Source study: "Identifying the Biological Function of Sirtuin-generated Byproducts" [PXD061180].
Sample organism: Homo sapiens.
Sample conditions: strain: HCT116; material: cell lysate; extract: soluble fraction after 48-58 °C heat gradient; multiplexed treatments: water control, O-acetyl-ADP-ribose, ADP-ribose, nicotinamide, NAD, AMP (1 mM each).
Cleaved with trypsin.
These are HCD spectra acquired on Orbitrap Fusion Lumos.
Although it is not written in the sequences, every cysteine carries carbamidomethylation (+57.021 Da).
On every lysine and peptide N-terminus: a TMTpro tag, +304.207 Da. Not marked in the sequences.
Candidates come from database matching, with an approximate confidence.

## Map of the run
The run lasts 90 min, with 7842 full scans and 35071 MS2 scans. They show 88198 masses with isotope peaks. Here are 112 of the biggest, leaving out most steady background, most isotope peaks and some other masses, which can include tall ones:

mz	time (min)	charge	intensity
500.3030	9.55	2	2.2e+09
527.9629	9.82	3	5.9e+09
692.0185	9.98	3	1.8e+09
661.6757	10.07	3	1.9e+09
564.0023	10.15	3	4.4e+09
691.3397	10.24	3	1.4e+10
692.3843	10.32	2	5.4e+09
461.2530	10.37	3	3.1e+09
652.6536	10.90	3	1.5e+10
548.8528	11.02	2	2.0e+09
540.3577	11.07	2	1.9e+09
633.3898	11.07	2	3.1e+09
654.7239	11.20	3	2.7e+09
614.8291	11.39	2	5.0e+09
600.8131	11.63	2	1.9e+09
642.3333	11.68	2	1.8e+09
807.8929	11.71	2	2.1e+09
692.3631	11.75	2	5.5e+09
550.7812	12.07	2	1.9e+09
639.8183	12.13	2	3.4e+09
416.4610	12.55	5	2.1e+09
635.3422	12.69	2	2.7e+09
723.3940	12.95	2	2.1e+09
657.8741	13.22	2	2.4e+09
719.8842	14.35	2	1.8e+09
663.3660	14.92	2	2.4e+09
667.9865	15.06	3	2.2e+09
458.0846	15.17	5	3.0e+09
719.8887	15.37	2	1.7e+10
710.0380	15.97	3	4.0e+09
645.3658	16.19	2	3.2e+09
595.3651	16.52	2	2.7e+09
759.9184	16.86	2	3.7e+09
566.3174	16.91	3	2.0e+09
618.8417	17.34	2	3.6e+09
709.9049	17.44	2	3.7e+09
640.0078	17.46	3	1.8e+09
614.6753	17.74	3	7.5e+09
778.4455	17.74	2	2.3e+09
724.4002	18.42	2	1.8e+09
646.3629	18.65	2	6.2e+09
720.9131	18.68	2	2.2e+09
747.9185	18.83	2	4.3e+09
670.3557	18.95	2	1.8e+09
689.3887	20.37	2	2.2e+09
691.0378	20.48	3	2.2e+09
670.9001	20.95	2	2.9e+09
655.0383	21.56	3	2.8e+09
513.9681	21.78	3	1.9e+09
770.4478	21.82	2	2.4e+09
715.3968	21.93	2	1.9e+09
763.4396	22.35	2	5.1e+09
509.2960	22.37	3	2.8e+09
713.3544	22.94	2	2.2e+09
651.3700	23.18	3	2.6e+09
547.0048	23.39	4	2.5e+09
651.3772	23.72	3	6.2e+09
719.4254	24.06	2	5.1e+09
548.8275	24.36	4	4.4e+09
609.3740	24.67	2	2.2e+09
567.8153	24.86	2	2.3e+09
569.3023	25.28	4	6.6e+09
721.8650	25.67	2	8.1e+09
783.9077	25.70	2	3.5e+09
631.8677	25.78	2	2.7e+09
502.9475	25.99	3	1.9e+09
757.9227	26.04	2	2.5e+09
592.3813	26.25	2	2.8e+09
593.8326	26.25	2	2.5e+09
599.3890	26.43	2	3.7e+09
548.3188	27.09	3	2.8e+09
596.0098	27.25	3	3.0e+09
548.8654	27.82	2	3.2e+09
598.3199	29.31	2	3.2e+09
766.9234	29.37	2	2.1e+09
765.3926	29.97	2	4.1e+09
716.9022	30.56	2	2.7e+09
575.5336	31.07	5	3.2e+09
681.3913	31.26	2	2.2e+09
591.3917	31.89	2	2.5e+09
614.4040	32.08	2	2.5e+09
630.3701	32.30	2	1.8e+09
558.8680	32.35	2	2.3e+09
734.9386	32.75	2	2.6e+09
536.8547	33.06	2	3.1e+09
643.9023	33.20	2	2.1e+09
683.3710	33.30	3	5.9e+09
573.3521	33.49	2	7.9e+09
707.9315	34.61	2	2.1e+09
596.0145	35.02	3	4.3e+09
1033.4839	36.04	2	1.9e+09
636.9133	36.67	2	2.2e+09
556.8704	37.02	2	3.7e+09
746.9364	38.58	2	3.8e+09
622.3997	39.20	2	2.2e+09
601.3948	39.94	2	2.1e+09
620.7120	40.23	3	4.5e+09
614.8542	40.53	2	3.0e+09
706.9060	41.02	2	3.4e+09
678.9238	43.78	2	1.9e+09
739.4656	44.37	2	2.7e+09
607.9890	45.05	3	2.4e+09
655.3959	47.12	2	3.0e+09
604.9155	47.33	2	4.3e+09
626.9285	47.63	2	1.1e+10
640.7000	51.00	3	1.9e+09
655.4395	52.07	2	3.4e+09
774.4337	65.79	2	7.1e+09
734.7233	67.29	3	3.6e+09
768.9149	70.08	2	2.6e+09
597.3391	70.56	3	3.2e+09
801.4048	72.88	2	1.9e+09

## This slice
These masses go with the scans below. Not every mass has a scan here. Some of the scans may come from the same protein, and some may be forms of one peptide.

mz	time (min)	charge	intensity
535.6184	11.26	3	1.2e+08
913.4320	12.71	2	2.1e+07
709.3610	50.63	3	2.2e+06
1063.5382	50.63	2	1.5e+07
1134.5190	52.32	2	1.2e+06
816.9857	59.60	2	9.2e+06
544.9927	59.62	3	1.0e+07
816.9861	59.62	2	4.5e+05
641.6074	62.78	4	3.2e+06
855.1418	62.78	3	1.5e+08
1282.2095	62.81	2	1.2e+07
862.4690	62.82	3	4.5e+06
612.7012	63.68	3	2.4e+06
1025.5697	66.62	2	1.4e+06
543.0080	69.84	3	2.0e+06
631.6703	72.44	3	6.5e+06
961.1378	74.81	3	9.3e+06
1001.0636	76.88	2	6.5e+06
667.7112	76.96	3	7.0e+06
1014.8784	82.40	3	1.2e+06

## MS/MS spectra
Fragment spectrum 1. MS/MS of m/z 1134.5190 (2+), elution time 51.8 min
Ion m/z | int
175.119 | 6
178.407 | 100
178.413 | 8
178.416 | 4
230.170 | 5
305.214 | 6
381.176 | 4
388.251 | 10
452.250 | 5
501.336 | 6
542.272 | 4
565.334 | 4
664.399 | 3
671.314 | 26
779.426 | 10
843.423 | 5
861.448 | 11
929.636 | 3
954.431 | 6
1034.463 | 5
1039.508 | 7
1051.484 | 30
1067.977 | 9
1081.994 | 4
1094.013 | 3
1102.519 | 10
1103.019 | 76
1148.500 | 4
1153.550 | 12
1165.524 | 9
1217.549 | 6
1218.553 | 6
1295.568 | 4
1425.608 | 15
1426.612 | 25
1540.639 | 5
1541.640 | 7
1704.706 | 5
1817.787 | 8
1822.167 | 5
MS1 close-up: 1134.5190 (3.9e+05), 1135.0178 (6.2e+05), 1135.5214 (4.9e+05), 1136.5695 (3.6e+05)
Annotated peaks: 175.12 y1, 305.21 cleaved tag, 381.18 internal-PPAD, 452.25 b1, 501.34 b2-CH4SO, 542.27 y4, 565.33 b2, 664.40 b3-CH4SO, 671.31 y5, 779.43 b4-CH4SO, 843.42 b4, 954.43 y8, 1034.46 y9-NH3, 1039.51 b6-CH4SO, 1051.48 y9, 1102.52 p-CH4SO 2+, 1148.50 y10-NH3, 1153.55 b7-CH4SO, 1165.52 y10, 1217.55 b7, 1218.55 b7 iso1, 1425.61 y12, 1426.61 y12 iso1, 1540.64 y13, 1541.64 y13 iso1
First choice: M(ox)LYDMENPPADEYFGR, 0.99

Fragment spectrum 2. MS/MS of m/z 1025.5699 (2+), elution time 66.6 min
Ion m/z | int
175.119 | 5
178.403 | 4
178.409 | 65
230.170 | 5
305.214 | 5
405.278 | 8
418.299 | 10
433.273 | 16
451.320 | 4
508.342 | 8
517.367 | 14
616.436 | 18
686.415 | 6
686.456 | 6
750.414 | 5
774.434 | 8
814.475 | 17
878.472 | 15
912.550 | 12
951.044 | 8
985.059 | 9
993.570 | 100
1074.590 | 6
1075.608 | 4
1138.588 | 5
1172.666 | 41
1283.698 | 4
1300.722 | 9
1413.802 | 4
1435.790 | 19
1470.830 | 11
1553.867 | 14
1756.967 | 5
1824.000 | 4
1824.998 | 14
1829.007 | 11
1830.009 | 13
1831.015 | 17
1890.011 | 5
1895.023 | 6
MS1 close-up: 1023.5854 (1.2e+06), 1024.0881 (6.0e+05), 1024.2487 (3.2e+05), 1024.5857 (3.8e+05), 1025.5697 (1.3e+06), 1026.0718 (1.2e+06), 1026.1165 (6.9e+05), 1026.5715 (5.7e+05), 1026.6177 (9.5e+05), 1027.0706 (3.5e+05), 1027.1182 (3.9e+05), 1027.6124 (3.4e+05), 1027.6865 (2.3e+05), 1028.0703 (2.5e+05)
Annotated peaks: 175.12 y1, 305.21 cleaved tag, 405.28 a1, 433.27 b1, 686.42 b4-CH4SO, 686.46 y6, 750.41 b4, 814.48 b5-CH4SO, 878.47 b5, 912.55 y8, 993.57 p-CH4SO 2+, 1074.59 b7-CH4SO, 1075.61 y9, 1138.59 b7, 1172.67 y10, 1283.70 y11-NH3, 1300.72 y11, 1413.80 y12, 1470.83 y13, 1553.87 y14-CH4SO
First choice: QM(ox)GLQPYPEILVVSR, 0.99

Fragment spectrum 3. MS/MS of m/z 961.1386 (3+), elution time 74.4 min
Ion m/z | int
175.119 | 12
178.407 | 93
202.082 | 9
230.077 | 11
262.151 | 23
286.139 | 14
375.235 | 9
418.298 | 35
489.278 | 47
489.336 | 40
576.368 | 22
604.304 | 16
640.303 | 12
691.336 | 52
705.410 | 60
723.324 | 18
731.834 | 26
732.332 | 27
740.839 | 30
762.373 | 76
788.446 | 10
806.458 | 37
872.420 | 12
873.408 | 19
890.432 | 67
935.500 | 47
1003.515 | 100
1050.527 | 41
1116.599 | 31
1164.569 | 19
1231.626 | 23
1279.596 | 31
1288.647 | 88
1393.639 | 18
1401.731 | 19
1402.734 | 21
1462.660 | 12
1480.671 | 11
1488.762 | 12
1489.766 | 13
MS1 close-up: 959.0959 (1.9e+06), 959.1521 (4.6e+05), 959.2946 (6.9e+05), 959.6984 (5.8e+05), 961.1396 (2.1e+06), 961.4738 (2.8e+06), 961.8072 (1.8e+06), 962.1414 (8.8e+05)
Annotated peaks: 175.12 y1, 202.08 internal-NS, 230.08 internal-DN, 262.15 y2, 286.14 internal-LGD, 375.24 y3, 418.30 b1, 489.28 y4, 489.34 b2, 576.37 b3, 604.30 y5, 691.34 y6, 705.41 b4, 762.37 y7, 788.45 b5-H2O, 806.46 b5, 872.42 y8-H2O, 873.41 y8-NH3, 890.43 y8, 935.50 b6, 1003.52 y9, 1050.53 b7, 1116.60 y10, 1164.57 b8, 1231.63 y11, 1279.60 b9, 1288.65 y12, 1393.64 b10, 1401.73 y13, 1402.73 y13 iso1, 1462.66 b11-H2O, 1480.67 b11, 1488.76 y14, 1489.77 y14 iso1
First choice: LASETEDNDNSLGDILQASDNLSR, 0.99

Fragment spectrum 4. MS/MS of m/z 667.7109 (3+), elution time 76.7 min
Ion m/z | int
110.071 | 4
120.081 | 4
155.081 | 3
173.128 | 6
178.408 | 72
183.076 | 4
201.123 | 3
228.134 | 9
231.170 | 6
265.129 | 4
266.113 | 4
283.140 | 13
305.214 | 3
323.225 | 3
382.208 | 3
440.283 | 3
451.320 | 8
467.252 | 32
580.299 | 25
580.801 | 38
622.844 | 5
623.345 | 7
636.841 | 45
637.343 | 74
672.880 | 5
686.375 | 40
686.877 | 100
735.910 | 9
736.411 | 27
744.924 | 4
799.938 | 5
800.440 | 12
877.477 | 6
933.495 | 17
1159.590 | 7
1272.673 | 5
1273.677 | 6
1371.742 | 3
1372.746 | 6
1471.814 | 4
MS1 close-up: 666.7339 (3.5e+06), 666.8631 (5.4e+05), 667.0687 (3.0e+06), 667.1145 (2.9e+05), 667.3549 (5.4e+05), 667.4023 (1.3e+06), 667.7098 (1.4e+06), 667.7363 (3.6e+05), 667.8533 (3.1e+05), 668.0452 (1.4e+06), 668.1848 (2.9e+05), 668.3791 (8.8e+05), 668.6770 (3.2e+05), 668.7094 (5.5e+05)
Annotated peaks: 231.17 y2, 305.21 cleaved tag, 440.28 internal-IVVQ, 467.25 b5 2+, 580.30 b7 2+, 636.84 b8 2+, 686.38 b9 2+, 735.91 b10 2+, 799.94 b11 2+, 933.50 b5, 1159.59 b7, 1272.67 b8, 1273.68 b8 iso1, 1371.74 b9
First choice: RDIEDPEIVVQATVL, 0.99

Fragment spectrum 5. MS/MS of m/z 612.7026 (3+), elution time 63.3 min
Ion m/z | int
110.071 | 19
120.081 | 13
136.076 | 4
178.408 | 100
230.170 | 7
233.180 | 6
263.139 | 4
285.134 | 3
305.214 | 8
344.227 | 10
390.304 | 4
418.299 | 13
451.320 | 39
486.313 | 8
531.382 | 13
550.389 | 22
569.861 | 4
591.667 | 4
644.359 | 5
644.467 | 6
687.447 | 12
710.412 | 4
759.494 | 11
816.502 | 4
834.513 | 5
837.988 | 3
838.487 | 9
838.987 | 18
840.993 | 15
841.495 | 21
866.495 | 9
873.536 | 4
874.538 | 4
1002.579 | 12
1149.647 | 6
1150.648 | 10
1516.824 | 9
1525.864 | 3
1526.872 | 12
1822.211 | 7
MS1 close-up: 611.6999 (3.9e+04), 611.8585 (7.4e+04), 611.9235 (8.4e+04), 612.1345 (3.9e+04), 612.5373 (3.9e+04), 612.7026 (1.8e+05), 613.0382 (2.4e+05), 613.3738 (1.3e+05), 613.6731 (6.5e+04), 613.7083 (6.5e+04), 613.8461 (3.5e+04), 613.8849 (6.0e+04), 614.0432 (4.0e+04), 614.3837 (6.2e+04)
Annotated peaks: 110.07 imm(H), 120.08 imm(F), 285.13 internal-FH, 305.21 cleaved tag, 344.23 y3 2+, 390.30 a1, 418.30 b1, 451.32 y1, 531.38 b2, 550.39 y2, 644.36 y8-H2O 2+, 644.47 b3, 687.45 y3, 759.49 b4, 816.50 y4-H2O, 834.51 y4, 873.54 b5, 874.54 b5 iso1, 1002.58 b6, 1149.65 b7
First choice: ILLDNEFHVK, 0.99

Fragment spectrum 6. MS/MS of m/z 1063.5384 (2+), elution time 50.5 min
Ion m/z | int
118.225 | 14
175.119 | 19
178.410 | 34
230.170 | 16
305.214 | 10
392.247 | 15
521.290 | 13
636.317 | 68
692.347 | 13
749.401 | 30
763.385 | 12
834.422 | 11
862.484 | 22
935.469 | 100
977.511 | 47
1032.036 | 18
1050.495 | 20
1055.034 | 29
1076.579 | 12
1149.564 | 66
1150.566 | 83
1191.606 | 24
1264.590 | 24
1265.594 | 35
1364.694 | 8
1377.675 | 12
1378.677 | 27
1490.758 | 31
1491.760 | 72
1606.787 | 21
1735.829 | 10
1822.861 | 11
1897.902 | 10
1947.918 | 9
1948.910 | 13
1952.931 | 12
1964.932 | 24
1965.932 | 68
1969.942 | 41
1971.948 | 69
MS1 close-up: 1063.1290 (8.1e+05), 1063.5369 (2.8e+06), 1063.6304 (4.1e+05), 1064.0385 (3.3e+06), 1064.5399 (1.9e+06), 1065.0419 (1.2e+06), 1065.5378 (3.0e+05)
Annotated peaks: 175.12 y1, 305.21 cleaved tag, 392.25 b1, 521.29 b2, 636.32 b3, 692.35 y6, 749.40 b4, 763.39 y7, 834.42 y8, 862.48 b5, 935.47 y9, 977.51 b6, 1050.50 y10, 1055.03 p-NH3 2+, 1076.58 b7, 1149.56 y11, 1150.57 y11 iso1, 1191.61 b8, 1264.59 y12, 1265.59 y12 iso1, 1377.68 y13, 1490.76 y14, 1491.76 b12
First choice: SEDLLDVDTAAGGFQQR, 0.99

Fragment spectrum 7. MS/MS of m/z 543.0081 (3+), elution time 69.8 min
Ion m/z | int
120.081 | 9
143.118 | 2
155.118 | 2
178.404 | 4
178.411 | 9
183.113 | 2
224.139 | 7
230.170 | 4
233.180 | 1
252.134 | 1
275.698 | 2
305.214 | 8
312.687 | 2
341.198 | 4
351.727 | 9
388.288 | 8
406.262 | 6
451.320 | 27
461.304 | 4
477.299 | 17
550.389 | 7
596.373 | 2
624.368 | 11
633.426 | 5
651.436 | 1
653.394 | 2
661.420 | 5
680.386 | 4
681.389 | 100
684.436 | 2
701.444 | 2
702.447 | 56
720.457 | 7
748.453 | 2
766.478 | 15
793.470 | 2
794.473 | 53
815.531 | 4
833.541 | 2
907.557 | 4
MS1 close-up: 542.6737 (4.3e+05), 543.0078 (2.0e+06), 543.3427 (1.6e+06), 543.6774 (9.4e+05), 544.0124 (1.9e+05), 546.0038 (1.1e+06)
Annotated peaks: 305.21 cleaved tag, 451.32 y1, 633.43 a3, 651.44 y3, 661.42 b3, 748.45 b4, 766.48 y4
First choice: SLRSLDLSK, 0.55

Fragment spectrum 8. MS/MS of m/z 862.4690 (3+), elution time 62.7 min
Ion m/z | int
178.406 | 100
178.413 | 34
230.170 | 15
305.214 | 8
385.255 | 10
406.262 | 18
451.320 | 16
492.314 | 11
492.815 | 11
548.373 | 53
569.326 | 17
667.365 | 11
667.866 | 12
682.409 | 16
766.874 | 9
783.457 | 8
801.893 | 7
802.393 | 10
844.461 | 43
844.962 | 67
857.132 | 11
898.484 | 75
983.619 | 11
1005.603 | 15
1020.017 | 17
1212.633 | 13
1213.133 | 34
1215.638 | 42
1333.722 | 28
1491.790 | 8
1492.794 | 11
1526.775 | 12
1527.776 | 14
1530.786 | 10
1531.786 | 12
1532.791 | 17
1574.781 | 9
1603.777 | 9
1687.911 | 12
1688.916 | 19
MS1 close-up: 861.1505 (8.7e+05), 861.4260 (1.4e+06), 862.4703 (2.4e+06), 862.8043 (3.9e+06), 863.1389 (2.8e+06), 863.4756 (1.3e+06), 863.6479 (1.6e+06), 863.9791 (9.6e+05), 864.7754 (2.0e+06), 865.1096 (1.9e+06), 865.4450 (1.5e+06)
Annotated peaks: -
First choice: no reliable match

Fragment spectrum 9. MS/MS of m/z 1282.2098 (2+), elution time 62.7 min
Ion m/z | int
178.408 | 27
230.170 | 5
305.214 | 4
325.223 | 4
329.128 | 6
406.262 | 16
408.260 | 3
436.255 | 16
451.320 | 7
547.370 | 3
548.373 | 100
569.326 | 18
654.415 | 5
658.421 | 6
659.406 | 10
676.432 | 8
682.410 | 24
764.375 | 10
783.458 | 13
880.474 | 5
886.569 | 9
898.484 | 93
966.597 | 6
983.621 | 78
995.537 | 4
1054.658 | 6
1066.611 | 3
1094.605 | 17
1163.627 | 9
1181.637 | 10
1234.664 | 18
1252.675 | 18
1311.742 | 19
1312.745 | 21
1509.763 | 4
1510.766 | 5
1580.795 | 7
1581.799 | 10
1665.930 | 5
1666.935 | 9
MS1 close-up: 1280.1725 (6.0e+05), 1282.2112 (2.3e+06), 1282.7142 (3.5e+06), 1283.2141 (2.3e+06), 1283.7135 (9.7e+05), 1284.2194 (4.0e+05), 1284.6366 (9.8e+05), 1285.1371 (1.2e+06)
Annotated peaks: 305.21 cleaved tag, 329.13 internal-APC, 406.26 b1, 436.26 internal-PPLQ, 451.32 y1, 548.37 y2, 569.33 b2, 654.42 a3, 658.42 y3-H2O, 659.41 y3-NH3, 676.43 y3, 682.41 b3, 783.46 b4, 880.47 b5-H2O, 886.57 y5, 898.48 b5, 966.60 y6-NH3, 983.62 y6, 995.54 b6, 1054.66 y7, 1066.61 a7, 1094.61 b7, 1163.63 b8-H2O, 1181.64 b8, 1234.66 b9-H2O, 1252.68 b9, 1311.74 y9, 1312.75 y9 iso1, 1509.76 b11, 1510.77 b11 iso1, 1580.80 b12, 1581.80 b12 iso1, 1665.93 y13, 1666.94 y13 iso1
First choice: TYITDPVSAPCAPPLQPK, 0.99

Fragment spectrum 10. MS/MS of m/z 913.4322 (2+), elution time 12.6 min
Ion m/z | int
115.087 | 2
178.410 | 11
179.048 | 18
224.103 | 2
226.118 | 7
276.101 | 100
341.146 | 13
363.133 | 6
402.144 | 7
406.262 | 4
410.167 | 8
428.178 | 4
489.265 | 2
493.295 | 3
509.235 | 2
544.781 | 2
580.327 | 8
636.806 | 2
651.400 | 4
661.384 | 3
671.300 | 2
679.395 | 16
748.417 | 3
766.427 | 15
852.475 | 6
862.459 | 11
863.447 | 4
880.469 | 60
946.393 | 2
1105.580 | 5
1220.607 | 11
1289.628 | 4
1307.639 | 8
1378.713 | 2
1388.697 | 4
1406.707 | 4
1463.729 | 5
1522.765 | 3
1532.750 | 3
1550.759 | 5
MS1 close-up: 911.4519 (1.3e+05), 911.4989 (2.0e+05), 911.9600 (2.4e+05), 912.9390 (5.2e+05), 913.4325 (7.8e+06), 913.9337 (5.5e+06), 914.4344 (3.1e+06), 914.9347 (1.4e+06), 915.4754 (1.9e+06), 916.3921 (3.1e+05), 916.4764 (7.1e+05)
Annotated peaks: 179.05 y1, 226.12 internal-PQ, 276.10 y2, 341.15 internal-PQD, 363.13 y3, 402.14 y4-H2O, 406.26 b1, 428.18 internal-PQDS, 493.30 b2, 580.33 b3, 651.40 a4, 661.38 b4-H2O, 679.40 b4, 748.42 b5-H2O, 766.43 b5, 852.48 a6, 862.46 b6-H2O, 863.45 b6-NH3, 880.47 b6, 946.39 y9, 1105.58 b8, 1220.61 b9, 1289.63 b10-H2O, 1307.64 b10, 1378.71 a11, 1388.70 b11-H2O, 1406.71 b11, 1463.73 b12, 1522.77 a13, 1532.75 b13-H2O, 1550.76 b13
First choice: TSSVSNPQDSVGSPC, 0.99

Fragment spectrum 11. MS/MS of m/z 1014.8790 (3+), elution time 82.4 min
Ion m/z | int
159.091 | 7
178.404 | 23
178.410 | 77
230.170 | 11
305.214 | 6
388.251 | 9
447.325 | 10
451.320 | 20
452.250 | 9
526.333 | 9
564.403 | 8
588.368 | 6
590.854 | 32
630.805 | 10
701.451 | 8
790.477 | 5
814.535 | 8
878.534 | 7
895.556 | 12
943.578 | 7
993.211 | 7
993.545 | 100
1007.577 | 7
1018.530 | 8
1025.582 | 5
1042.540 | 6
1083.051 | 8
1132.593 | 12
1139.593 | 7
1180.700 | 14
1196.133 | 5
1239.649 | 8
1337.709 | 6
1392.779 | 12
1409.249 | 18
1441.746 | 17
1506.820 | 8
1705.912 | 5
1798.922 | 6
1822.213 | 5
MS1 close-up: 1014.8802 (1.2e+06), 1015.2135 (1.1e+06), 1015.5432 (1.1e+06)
Annotated peaks: 159.09 imm(W), 305.21 cleaved tag, 451.32 y1, 452.25 b1, 526.33 y6 2+, 564.40 y2, 588.37 b3-CH4SO, 590.85 y7 2+, 701.45 b4-CH4SO, 814.54 b5-CH4SO, 878.53 b5, 895.56 y5, 943.58 b6-CH4SO, 993.55 p-CH4SO 3+, 1007.58 b6, 1018.53 y15 2+, 1083.05 y16 2+, 1139.59 y17 2+, 1180.70 y7, 1196.13 y18 2+, 1239.65 y19 2+, 1337.71 b9, 1392.78 y9, 1506.82 y10, 1705.91 y12, 1798.92 b14-CH4SO
First choice: M(ox)ISLIESGWAQNPDERPSFLK, 0.99

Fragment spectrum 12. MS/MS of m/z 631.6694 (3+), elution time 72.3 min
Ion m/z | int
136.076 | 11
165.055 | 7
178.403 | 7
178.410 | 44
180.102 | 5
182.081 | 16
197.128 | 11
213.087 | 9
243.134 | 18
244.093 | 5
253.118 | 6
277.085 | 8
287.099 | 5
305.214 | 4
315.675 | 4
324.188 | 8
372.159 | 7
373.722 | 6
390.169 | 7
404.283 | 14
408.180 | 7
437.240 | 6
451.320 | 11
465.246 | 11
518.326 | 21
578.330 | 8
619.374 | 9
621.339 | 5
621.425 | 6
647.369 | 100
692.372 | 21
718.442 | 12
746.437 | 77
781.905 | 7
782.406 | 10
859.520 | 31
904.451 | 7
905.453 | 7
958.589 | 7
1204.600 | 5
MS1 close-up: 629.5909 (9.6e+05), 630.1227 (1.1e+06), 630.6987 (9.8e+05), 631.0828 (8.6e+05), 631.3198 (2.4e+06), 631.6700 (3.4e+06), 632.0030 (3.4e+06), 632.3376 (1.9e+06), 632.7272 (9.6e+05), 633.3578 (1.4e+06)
Annotated peaks: 243.13 y2-H2O, 244.09 internal-NE, 277.09 internal-M(ox)E, 287.10 internal-GND, 305.21 cleaved tag, 390.17 y3-H2O, 404.28 b1, 408.18 y3, 518.33 b2, 619.37 a3, 647.37 b3, 718.44 a4, 746.44 b4, 859.52 b5, 958.59 b6
First choice: VNEVIVGNDQLM(ox)EI, 0.99

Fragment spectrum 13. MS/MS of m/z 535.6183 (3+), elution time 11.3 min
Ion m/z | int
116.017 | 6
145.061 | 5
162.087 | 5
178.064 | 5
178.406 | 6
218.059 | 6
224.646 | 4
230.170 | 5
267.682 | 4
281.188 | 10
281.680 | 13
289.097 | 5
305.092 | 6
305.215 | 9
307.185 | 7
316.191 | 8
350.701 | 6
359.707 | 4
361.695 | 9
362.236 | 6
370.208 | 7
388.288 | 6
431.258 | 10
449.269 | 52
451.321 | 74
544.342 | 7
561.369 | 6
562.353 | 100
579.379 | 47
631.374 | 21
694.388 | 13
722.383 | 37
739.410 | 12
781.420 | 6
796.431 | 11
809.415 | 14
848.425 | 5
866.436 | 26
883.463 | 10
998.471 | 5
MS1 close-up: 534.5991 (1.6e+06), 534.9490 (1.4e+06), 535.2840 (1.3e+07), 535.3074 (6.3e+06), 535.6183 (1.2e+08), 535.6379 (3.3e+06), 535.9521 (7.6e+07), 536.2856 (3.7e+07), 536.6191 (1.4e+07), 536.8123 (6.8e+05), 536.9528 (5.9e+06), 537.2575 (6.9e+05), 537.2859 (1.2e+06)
Annotated peaks: 145.06 internal-SG, 218.06 internal-GC, 281.68 y2-NH3 2+, 289.10 internal-CQ, 305.09 internal-CSG, 305.22 cleaved tag, 361.70 y3-NH3 2+, 362.24 b1, 370.21 y3 2+, 431.26 b2-H2O, 449.27 b2, 451.32 y1, 544.34 b3-H2O, 561.37 y2-H2O, 562.35 b3, 579.38 y2, 694.39 a4, 722.38 b4, 739.41 y3, 781.42 a5, 796.43 y4, 809.42 b5, 848.43 b6-H2O, 866.44 b6, 883.46 y5
First choice: GSLCSGCQK, 0.99

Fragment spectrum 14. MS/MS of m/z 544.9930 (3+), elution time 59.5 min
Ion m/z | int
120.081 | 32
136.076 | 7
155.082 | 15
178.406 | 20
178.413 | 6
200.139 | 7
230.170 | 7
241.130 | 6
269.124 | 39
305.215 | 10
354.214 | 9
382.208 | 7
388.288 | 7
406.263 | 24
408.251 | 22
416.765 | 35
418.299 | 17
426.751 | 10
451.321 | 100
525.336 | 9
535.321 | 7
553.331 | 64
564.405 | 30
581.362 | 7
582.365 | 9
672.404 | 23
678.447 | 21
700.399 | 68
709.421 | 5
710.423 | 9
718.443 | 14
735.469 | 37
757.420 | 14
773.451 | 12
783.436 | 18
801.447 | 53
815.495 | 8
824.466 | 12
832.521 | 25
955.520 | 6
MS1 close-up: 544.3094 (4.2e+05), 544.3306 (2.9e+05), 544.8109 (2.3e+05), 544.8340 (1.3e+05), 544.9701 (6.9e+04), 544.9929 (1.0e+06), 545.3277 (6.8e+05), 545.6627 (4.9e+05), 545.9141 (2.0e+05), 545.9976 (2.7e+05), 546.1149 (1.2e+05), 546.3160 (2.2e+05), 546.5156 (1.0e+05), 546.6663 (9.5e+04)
Annotated peaks: 120.08 imm(F), 155.08 internal-PG, 269.12 internal-PGN, 305.22 cleaved tag, 382.21 internal-PGNL, 406.26 b1, 408.25 y5-NH3 2+, 416.77 y5 2+, 451.32 y1, 525.34 a2, 535.32 b2-H2O, 553.33 b2, 564.41 y2, 672.40 a3, 678.45 y3, 700.40 b3, 718.44 y4-NH3, 735.47 y4, 773.45 a4, 783.44 b4-H2O, 801.45 b4, 815.50 y5-NH3, 832.52 y5, 955.52 b6
First choice: TFFTPGNLK, 0.99

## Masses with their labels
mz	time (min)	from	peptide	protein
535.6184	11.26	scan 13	GSLCSGCQK	PXN
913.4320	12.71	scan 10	TSSVSNPQDSVGSPC	PXN
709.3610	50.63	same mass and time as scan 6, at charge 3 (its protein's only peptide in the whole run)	SEDLLDVDTAAGGFQQR	FBXO3 (rests on one peptide)
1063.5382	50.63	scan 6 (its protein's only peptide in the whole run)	SEDLLDVDTAAGGFQQR	FBXO3 (rests on one peptide)
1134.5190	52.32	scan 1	M(ox)LYDMENPPADEYFGR	LPP
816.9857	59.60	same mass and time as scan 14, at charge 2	TFFTPGNLK	DDX17
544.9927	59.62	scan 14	TFFTPGNLK	DDX17
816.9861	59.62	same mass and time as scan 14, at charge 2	TFFTPGNLK	DDX17
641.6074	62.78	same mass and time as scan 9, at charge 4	TYITDPVSAPCAPPLQPK	LPP
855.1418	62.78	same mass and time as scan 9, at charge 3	TYITDPVSAPCAPPLQPK	LPP
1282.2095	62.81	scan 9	TYITDPVSAPCAPPLQPK	LPP
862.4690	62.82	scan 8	unknown	-
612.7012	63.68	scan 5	ILLDNEFHVK	RIPK2
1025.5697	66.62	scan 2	QM(ox)GLQPYPEILVVSR	RIPK2
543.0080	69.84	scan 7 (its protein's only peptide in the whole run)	SLRSLDLSK (uncertain)	LRR1, if the peptide is right (rests on one peptide)
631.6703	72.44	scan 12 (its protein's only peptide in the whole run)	VNEVIVGNDQLM(ox)EI	EIF2B3 (rests on one peptide)
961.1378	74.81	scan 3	LASETEDNDNSLGDILQASDNLSR	GGA3
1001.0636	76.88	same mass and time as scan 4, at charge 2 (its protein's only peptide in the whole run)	RDIEDPEIVVQATVL	PDXK (rests on one peptide)
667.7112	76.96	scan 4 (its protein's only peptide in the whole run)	RDIEDPEIVVQATVL	PDXK (rests on one peptide)
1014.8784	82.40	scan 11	M(ox)ISLIESGWAQNPDERPSFLK	RIPK2

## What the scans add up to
- Scans 1 and 9: 2 peptides of Lipoma-preferred partner (LPP, Q93052). These scans cover residues 354-371 and 400-415 of its 612 residues.
- Scans 2, 5 and 11: 3 peptides of Receptor-interacting serine/threonine-protein kinase 2 (RIPK2, O43353). These scans cover residues 152-161, 265-285 and 514-528 of its 540 residues.
- Scans 10 and 13: 2 peptides of Paxillin (PXN, P49023). These scans cover residues 94-108 and 532-540 of its 591 residues.